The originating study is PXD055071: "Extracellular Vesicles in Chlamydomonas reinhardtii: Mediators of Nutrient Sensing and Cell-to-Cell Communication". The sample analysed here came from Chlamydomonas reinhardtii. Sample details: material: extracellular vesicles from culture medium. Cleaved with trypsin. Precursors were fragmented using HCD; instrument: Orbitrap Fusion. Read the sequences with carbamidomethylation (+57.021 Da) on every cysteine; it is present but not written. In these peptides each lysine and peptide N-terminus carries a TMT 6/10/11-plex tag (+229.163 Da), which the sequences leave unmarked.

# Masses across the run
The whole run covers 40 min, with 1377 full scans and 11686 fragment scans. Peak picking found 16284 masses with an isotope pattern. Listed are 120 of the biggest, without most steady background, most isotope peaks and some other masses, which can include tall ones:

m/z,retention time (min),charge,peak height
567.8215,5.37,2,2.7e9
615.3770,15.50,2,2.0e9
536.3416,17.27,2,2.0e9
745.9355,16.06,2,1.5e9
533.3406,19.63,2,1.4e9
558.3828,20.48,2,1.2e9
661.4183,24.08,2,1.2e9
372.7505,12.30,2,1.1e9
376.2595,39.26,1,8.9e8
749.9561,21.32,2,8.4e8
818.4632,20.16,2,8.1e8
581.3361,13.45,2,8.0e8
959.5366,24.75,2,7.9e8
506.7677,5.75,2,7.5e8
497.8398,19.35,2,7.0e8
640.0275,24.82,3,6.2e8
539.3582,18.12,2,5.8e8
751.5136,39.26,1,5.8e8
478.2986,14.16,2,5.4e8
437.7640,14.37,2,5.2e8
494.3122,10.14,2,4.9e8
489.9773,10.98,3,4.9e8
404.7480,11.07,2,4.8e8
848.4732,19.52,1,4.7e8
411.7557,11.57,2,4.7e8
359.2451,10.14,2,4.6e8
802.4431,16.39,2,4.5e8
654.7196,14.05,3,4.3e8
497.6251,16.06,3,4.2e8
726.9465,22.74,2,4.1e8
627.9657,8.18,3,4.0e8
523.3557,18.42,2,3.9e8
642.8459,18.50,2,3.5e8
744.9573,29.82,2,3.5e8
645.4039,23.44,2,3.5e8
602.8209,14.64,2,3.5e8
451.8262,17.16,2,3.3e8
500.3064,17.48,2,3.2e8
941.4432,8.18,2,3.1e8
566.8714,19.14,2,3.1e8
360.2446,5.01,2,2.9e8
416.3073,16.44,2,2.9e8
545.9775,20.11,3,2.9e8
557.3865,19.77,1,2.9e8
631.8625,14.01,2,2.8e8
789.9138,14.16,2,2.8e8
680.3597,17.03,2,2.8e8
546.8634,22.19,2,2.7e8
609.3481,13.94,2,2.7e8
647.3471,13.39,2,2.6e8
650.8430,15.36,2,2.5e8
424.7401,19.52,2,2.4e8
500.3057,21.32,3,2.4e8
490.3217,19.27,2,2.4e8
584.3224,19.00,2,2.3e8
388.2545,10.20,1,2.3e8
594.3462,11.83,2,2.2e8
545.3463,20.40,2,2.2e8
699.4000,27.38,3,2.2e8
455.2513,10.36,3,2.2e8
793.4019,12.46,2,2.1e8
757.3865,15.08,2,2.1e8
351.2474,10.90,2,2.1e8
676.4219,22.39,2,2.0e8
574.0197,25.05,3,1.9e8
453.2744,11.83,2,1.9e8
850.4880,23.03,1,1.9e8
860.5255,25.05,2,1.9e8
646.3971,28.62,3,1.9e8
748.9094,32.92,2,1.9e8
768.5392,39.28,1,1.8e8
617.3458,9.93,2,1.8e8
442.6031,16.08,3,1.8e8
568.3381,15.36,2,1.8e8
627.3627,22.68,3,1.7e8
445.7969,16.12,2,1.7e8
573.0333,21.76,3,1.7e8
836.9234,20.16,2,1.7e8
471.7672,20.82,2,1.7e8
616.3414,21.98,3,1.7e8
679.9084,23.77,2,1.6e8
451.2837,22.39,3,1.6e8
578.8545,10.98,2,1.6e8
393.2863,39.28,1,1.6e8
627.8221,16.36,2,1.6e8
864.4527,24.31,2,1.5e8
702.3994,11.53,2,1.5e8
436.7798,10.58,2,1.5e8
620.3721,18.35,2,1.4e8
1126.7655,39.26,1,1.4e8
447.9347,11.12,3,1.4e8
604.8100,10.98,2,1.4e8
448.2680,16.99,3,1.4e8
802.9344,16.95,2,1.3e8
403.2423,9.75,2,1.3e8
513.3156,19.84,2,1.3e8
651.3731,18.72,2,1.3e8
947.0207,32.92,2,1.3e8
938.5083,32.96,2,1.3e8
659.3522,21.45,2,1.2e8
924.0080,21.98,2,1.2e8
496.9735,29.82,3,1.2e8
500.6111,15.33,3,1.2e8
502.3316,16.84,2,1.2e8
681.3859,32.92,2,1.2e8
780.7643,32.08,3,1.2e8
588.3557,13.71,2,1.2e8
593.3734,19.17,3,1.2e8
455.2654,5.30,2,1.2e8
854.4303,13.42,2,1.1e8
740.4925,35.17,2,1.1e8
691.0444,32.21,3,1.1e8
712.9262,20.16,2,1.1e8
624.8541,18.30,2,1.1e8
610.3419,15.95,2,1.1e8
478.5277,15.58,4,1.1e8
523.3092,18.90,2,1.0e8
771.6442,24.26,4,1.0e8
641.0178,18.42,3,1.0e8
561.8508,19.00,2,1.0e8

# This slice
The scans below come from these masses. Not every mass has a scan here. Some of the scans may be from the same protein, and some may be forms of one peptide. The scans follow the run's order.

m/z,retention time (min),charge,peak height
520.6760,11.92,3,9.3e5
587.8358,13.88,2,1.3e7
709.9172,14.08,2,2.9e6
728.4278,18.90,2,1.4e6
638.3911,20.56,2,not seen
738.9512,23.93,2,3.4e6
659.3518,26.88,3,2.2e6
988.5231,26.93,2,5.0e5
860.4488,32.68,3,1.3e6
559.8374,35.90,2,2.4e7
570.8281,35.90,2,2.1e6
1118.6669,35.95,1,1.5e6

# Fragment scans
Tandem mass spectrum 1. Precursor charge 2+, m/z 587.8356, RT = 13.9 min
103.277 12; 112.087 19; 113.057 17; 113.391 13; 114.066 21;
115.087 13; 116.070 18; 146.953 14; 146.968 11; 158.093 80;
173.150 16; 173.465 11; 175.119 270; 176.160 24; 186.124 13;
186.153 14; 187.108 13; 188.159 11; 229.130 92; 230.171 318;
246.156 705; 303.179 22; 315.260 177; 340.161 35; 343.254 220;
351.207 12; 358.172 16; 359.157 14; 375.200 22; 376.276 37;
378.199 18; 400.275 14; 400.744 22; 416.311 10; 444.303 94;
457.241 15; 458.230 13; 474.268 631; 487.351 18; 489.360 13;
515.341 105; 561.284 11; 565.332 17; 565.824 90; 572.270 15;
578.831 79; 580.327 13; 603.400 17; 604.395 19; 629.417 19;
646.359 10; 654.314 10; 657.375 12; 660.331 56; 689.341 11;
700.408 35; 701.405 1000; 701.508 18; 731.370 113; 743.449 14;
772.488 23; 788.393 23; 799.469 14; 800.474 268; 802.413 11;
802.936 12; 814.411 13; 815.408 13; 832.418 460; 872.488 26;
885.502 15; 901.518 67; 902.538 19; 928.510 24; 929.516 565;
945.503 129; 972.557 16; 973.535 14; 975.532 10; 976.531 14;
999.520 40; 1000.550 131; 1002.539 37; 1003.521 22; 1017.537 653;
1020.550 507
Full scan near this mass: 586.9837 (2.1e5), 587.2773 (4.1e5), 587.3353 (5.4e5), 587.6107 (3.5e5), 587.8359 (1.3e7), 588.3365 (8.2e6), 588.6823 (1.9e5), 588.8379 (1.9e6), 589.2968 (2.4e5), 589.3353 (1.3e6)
Top candidate: ITAADVEAR
ID confidence: very high
From: Dihydrolipoamide acetyltransferase component of pyruvate dehydrogenase complex (CHLRE_03g158900v5, A0A2K3DW88)
Interpreted peaks: {"175.12": "y1", "246.16": "y2", "375.20": "y3", "474.27": "y4", "660.33": "y6", "731.37": "y7", "832.42": "y8", "343.25": "b1", "444.30": "b2", "515.34": "b3", "701.41": "b5", "800.47": "b6", "929.52": "b7", "1000.55": "b8", "158.09": "y1-NH3", "229.13": "y2-NH3", "358.17": "y3-NH3", "457.24": "y4-NH3", "572.27": "y5-NH3", "814.41": "y8-H2O", "315.26": "a1", "416.31": "a2", "487.35": "a3", "901.52": "a7", "972.56": "a8", "578.83": "p-H2O(2+)", "359.16": "TAAD internal", "112.09": "R-NH3 immonium", "230.17": "cleaved tag", "815.41": "y8-H2O isotope"}

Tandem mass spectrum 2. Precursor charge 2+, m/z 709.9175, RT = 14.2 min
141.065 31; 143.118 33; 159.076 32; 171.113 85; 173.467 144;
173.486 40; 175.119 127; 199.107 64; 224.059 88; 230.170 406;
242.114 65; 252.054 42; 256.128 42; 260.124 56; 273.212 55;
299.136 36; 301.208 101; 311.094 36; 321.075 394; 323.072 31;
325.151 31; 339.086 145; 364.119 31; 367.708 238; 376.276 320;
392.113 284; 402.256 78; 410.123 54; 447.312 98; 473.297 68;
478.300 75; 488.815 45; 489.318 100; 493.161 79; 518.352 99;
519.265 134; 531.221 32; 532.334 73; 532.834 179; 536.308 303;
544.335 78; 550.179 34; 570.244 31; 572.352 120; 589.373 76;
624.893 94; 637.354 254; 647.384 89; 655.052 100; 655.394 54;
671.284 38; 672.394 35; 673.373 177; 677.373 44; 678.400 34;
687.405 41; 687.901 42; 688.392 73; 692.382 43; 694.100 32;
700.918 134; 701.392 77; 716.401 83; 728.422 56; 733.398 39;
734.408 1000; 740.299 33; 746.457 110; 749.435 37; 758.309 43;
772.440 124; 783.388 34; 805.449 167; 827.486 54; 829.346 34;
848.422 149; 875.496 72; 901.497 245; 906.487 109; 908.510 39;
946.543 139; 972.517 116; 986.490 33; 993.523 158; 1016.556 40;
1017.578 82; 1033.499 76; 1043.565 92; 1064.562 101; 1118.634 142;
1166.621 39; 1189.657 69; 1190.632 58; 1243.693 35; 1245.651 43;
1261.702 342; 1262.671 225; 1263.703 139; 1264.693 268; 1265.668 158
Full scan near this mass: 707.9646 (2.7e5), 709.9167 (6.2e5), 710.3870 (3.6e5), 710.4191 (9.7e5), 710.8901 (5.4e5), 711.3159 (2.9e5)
Top candidate: ATAAEVEAAK
ID confidence: very high
From: glutamate--tRNA ligase (CHLRE_07g313700v5, A0A2K3DII9)
Interpreted peaks: {"376.28": "y1", "447.31": "y2", "518.35": "y3", "647.38": "y4", "746.46": "y5", "875.50": "y6", "946.54": "y7", "1017.58": "y8", "1118.63": "y9", "301.21": "b1", "402.26": "b2", "473.30": "b3", "544.34": "b4", "673.37": "b5", "772.44": "b6", "901.50": "b7", "972.52": "b8", "1043.57": "b9", "273.21": "a1", "700.92": "p-H2O(2+)", "701.39": "p-NH3(2+)", "230.17": "cleaved tag"}
Looks chimeric with: SSDLTDGQVIR [z=2] - y1 175.12, b3 519.27, y5 572.35, b5 733.40, b6 848.42, b8 1033.50, b10 1245.65

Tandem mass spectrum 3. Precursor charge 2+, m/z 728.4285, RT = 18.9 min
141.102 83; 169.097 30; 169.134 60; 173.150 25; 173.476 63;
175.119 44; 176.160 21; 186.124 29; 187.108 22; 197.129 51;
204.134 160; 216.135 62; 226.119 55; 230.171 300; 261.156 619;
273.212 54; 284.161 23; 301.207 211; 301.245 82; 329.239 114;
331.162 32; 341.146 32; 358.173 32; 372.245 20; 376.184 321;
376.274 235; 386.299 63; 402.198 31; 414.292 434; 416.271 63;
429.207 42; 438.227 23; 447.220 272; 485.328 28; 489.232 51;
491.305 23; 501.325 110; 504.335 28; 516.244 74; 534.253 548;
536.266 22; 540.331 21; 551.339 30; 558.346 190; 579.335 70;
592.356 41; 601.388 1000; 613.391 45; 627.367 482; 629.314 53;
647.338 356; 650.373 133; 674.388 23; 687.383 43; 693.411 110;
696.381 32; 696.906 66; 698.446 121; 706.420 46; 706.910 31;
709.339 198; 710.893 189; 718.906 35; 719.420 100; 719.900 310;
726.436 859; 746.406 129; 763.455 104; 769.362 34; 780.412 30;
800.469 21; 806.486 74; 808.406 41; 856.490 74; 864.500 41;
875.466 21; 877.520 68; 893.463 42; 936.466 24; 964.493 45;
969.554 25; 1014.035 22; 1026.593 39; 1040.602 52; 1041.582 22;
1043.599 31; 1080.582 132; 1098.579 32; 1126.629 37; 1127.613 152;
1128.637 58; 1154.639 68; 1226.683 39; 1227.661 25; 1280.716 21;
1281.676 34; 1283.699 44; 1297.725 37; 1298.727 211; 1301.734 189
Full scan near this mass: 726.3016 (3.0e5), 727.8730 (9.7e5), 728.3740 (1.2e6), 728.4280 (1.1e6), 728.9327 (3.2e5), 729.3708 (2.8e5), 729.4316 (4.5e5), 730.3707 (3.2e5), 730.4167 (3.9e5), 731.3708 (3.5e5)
Top candidate: VSYAITTDK
ID confidence: very high
From: Dihydrolipoamide acetyltransferase component of pyruvate dehydrogenase complex (CHLRE_03g158900v5, A0A2K3DW88)
Interpreted peaks: {"376.27": "y1", "491.31": "y2", "592.36": "y3", "693.41": "y4", "806.49": "y5", "877.52": "y6", "1040.60": "y7", "1127.61": "y8", "329.24": "b1", "416.27": "b2", "579.34": "b3", "650.37": "b4", "763.46": "b5", "864.50": "b6", "1080.58": "b8", "301.25": "a1", "551.34": "a3", "719.42": "p-H2O(2+)", "230.17": "cleaved tag"}

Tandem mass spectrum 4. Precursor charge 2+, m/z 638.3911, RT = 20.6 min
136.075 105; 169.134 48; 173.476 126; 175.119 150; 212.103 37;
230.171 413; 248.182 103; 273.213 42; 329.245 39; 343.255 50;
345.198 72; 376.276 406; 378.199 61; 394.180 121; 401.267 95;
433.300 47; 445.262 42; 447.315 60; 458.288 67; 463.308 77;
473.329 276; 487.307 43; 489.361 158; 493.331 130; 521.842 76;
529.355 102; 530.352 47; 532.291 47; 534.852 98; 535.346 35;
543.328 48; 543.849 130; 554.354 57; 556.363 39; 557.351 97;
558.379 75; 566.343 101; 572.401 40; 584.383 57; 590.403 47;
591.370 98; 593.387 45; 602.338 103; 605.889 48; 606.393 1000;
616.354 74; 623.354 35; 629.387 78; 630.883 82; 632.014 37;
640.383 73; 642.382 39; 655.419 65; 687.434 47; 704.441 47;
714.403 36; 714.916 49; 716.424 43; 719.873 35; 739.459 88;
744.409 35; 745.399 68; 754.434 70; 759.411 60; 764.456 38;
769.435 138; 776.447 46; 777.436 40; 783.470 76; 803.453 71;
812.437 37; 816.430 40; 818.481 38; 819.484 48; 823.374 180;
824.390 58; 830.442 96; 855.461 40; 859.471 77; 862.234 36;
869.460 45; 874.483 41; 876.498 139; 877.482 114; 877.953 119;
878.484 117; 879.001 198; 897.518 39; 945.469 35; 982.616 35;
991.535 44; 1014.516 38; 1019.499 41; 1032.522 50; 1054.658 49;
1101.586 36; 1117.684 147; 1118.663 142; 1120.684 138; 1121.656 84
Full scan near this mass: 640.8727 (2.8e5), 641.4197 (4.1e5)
Top candidate: DLVM(ox)VPK
ID confidence: high
From: Serine/threonine-protein phosphatase (CHLRE_01g050850v5, A0A2K3E839)
Interpreted peaks: {"376.28": "y1", "473.33": "y2", "572.40": "y3", "345.20": "b1", "458.29": "b2", "557.35": "b3", "803.45": "b5", "739.46": "b5-CH4SO", "529.36": "a3", "606.39": "p-CH4SO(2+)", "629.39": "p-H2O(2+)", "230.17": "cleaved tag"}

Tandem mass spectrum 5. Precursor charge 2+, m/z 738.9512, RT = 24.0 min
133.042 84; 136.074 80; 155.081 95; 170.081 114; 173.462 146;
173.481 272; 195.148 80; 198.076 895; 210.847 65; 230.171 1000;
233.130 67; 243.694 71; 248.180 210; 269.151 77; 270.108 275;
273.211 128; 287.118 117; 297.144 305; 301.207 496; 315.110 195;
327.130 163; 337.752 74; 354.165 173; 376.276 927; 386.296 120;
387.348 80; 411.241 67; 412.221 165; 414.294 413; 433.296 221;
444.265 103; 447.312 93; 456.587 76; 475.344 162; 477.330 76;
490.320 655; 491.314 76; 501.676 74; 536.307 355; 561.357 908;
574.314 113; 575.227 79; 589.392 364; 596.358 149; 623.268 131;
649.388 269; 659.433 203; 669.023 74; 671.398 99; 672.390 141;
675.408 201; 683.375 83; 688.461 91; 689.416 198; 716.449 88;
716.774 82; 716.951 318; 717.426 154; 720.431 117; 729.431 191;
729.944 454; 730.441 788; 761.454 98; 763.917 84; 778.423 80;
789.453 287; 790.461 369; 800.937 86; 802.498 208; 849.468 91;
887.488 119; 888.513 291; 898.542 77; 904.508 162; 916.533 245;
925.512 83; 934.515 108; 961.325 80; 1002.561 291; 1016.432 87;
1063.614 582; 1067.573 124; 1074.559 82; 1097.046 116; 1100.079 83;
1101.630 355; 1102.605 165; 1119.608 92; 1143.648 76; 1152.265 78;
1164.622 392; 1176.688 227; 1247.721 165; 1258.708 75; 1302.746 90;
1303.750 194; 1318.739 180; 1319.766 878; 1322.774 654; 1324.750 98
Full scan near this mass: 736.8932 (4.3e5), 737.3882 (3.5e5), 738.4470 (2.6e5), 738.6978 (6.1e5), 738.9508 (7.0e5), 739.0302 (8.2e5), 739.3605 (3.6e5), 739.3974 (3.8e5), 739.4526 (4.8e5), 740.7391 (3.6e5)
Top candidate: AIFNNVNVK
ID confidence: very high
From: Pherophorin domain-containing protein (CHLRE_03g155300v5, A0A2K3DW03)
Interpreted peaks: {"376.28": "y1", "475.34": "y2", "589.39": "y3", "688.46": "y4", "802.50": "y5", "916.53": "y6", "1063.61": "y7", "1176.69": "y8", "301.21": "b1", "414.29": "b2", "561.36": "b3", "675.41": "b4", "789.45": "b5", "888.51": "b6", "1002.56": "b7", "1101.63": "b8", "273.21": "a1", "386.30": "a2", "761.45": "a5", "729.94": "p-H2O(2+)", "730.44": "p-NH3(2+)", "230.17": "cleaved tag"}

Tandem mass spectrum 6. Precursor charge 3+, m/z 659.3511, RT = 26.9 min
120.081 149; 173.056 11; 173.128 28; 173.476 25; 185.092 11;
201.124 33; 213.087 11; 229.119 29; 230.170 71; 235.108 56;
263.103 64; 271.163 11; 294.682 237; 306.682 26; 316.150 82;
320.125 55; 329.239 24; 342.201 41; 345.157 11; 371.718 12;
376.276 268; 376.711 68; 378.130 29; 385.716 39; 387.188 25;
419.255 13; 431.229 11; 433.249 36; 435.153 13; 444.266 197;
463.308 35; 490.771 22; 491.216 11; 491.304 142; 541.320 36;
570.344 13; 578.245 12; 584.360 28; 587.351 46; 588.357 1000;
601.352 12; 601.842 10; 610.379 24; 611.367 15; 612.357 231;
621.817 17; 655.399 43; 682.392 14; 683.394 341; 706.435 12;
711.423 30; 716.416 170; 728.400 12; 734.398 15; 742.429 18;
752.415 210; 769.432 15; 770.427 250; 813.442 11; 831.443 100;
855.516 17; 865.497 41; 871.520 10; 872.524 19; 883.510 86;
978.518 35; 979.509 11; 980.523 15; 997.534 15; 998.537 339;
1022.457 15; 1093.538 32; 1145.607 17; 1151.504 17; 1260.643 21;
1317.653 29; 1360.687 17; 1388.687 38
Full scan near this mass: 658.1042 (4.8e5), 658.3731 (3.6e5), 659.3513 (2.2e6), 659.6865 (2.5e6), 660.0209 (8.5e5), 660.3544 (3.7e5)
Top candidate: VDPAASLDFDGAPDK
ID confidence: very high
From: Pherophorin domain-containing protein (CHLRE_03g155300v5, A0A2K3DW03)
Interpreted peaks: {"376.28": "y1", "491.30": "y2", "588.36": "y3", "294.68": "y3(2+)", "716.42": "y5", "831.44": "y6", "978.52": "y7", "1093.54": "y8", "329.24": "b1", "444.27": "b2", "541.32": "b3", "612.36": "b4", "683.39": "b5", "770.43": "b6", "883.51": "b7", "998.54": "b8", "1145.61": "b9", "1260.64": "b10", "1317.65": "b11", "1388.69": "b12", "570.34": "y3-H2O", "752.42": "b6-H2O", "865.50": "b7-H2O", "980.52": "b8-H2O", "584.36": "a4", "655.40": "a5", "742.43": "a6", "855.52": "a7", "173.06": "DG internal", "173.13": "SL-CO internal", "185.09": "DP-CO internal", "201.12": "SL internal", "213.09": "DP internal", "229.12": "LD internal", "235.11": "DF-CO internal", "263.10": "DF internal", "316.15": "SLD internal", "320.13": "FDG internal", "378.13": "DFD internal", "387.19": "ASLD internal", "435.15": "DFDG internal", "491.22": "LDFD internal", "120.08": "F immonium", "230.17": "cleaved tag"}

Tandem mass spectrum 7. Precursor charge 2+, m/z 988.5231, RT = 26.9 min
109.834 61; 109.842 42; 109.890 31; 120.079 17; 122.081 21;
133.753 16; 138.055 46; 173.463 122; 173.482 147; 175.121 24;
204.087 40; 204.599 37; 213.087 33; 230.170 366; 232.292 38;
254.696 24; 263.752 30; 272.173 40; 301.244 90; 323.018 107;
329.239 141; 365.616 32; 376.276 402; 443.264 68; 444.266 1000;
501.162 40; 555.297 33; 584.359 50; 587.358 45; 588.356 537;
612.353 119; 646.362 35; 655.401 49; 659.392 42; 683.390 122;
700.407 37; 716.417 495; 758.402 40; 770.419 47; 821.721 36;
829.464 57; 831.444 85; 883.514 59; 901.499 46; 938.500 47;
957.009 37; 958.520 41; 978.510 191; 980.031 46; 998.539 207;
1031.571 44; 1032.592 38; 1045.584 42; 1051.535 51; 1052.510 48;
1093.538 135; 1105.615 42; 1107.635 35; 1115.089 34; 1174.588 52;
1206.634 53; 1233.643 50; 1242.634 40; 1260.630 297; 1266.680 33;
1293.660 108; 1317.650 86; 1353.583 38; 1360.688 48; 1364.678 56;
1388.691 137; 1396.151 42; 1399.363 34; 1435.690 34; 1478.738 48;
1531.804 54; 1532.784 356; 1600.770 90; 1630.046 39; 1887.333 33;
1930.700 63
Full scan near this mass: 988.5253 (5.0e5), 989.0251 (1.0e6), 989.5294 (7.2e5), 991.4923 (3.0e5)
Same neutral mass as scan 6, at another charge and at about the same time. Shared peaks include scan 6's b11, b12, y1, y3, y5, y6, y7 and y8.
Top candidate: VDPAASLDFDGAPDK
ID confidence: very high
From: Pherophorin domain-containing protein (CHLRE_03g155300v5, A0A2K3DW03)
Interpreted peaks: {"376.28": "y1", "588.36": "y3", "659.39": "y4", "716.42": "y5", "831.44": "y6", "978.51": "y7", "1093.54": "y8", "1206.63": "y9", "1293.66": "y10", "1364.68": "y11", "1532.78": "y13", "329.24": "b1", "444.27": "b2", "612.35": "b4", "683.39": "b5", "770.42": "b6", "883.51": "b7", "998.54": "b8", "1260.63": "b10", "1317.65": "b11", "1388.69": "b12", "1600.77": "b14", "1242.63": "b10-H2O", "301.24": "a1", "584.36": "a4", "655.40": "a5", "1360.69": "a12", "213.09": "DP internal", "120.08": "F immonium", "230.17": "cleaved tag"}

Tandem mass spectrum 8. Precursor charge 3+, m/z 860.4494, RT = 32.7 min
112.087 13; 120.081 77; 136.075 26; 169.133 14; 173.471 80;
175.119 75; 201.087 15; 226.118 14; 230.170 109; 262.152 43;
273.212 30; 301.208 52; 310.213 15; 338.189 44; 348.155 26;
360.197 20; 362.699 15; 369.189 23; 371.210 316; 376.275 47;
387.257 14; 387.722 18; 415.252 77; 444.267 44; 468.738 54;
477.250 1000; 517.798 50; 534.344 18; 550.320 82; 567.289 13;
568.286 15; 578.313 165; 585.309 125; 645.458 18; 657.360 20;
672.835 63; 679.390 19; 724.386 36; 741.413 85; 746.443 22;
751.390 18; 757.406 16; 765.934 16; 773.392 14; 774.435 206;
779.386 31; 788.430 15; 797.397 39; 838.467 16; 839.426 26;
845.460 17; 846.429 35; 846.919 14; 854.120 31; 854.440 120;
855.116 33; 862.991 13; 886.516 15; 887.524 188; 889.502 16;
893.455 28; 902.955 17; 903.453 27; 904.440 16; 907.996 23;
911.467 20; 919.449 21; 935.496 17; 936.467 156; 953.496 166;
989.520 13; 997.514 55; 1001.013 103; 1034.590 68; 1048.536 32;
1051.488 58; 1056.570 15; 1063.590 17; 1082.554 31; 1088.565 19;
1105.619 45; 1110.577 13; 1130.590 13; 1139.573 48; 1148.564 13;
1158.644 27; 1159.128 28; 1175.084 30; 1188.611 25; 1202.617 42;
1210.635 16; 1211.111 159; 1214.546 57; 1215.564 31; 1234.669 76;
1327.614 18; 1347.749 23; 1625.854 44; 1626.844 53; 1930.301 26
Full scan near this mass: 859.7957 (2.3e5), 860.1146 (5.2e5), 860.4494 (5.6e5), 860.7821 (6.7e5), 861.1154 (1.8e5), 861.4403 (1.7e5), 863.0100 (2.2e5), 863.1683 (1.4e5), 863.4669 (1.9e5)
Top candidate: ANYPVLFAELYDPDRPQGQR with an M+1 precursor
ID confidence: very high
From: Galactose oxidase-like Early set domain-containing protein (CHLRE_05g243450v5, A0A2K3DSC2)
Interpreted peaks: {"175.12": "y1", "360.20": "y3", "585.31": "y5", "741.41": "y6", "371.21": "y6(2+)", "953.50": "y8", "477.25": "y8(2+)", "672.84": "y11(2+)", "902.96": "y15(2+)", "1001.01": "y17(2+)", "1082.55": "y18(2+)", "1139.57": "y19(2+)", "301.21": "b1", "415.25": "b2", "578.31": "b3", "774.44": "b5", "887.52": "b6", "1034.59": "b7", "1105.62": "b8", "1234.67": "b9", "1347.75": "b10", "1625.85": "b12", "997.51": "b15(2+)", "1202.62": "b19(2+)", "568.29": "y5-NH3", "724.39": "y6-NH3", "362.70": "y6-NH3(2+)", "839.43": "y7-NH3", "935.50": "y8-H2O", "936.47": "y8-NH3", "468.74": "y8-NH3(2+)", "1051.49": "y9-NH3", "1214.55": "y10-NH3", "657.36": "b4-H2O", "757.41": "b5-NH3", "273.21": "a1", "387.26": "a2", "550.32": "a3", "746.44": "a5", "854.12": "p-H2O(3+)", "854.44": "p-NH3(3+)", "201.09": "AE internal", "226.12": "PQ internal", "310.21": "PVL internal", "348.16": "FAE internal", "369.19": "PDR internal", "112.09": "R-NH3 immonium", "120.08": "F immonium", "136.08": "Y immonium", "230.17": "cleaved tag", "903.45": "y15(2+) isotope", "1626.84": "b12 isotope"}

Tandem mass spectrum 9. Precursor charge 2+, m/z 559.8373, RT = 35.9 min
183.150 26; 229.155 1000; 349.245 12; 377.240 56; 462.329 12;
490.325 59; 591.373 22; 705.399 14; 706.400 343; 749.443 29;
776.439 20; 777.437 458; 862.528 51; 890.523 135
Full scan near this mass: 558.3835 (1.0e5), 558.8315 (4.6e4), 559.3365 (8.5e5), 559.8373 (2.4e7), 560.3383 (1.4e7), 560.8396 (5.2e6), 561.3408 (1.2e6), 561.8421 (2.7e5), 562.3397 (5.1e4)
Top candidate: FITDAIPI
ID confidence: very high
From: Uncharacterized protein (CHLRE_13g575701v5, A8HT55)
Interpreted peaks: {"229.16": "y2", "377.24": "b1", "490.33": "b2", "591.37": "b3", "706.40": "b4", "777.44": "b5", "890.52": "b6", "349.25": "a1", "462.33": "a2", "749.44": "a5", "862.53": "a6"}

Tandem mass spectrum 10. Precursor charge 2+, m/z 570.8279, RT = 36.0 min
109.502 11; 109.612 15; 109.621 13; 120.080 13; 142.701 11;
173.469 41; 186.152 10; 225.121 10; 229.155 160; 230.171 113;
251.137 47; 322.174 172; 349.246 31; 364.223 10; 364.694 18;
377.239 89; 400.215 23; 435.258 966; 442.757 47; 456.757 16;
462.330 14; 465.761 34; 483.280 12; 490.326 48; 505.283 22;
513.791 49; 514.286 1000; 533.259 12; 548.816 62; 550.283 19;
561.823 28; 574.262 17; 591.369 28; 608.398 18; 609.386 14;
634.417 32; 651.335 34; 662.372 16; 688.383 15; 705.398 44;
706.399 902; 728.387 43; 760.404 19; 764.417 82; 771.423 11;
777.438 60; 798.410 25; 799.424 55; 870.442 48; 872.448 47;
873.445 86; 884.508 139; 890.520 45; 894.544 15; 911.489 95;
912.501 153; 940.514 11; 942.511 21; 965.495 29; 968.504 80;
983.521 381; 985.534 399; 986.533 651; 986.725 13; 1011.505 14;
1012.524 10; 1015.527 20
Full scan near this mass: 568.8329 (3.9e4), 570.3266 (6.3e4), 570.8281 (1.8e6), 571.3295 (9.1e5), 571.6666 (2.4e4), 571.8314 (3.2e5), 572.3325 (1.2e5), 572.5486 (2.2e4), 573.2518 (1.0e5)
Top candidate: no confident match

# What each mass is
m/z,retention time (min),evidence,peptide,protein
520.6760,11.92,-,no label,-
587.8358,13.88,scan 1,ITAADVEAR,Dihydrolipoamide acetyltransferase component of pyruvate dehydrogenase complex (A0A2K3DW88)
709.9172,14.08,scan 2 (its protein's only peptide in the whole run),ATAAEVEAAK,glutamate--tRNA ligase (A0A2K3DII9) (rests on one peptide)
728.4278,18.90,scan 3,VSYAITTDK,Dihydrolipoamide acetyltransferase component of pyruvate dehydrogenase complex (A0A2K3DW88)
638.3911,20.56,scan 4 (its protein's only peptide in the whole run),DLVM(ox)VPK,Serine/threonine-protein phosphatase (A0A2K3E839) (rests on one peptide)
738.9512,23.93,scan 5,AIFNNVNVK,Pherophorin domain-containing protein (A0A2K3DW03)
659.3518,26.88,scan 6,VDPAASLDFDGAPDK,Pherophorin domain-containing protein (A0A2K3DW03)
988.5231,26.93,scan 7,VDPAASLDFDGAPDK,Pherophorin domain-containing protein (A0A2K3DW03)
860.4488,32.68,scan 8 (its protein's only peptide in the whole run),ANYPVLFAELYDPDRPQGQR with an M+1 precursor,Galactose oxidase-like Early set domain-containing protein (A0A2K3DSC2) (rests on one peptide)
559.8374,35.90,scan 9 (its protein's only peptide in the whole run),FITDAIPI,Uncharacterized protein (A8HT55) (rests on one peptide)
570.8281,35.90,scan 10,no label,-
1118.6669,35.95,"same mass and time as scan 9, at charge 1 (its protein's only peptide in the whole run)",FITDAIPI,Uncharacterized protein (A8HT55) (rests on one peptide)

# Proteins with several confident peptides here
- Scans 1 and 3: 2 peptides of Dihydrolipoamide acetyltransferase component of pyruvate dehydrogenase complex (CHLRE_03g158900v5, A0A2K3DW88). These scans cover residues 215-223 and 298-306 of its 494 residues.
- Scans 5, 6 and 7: 2 peptides of Pherophorin domain-containing protein (CHLRE_03g155300v5, A0A2K3DW03). These scans cover residues 616-630 and 649-657 of its 756 residues.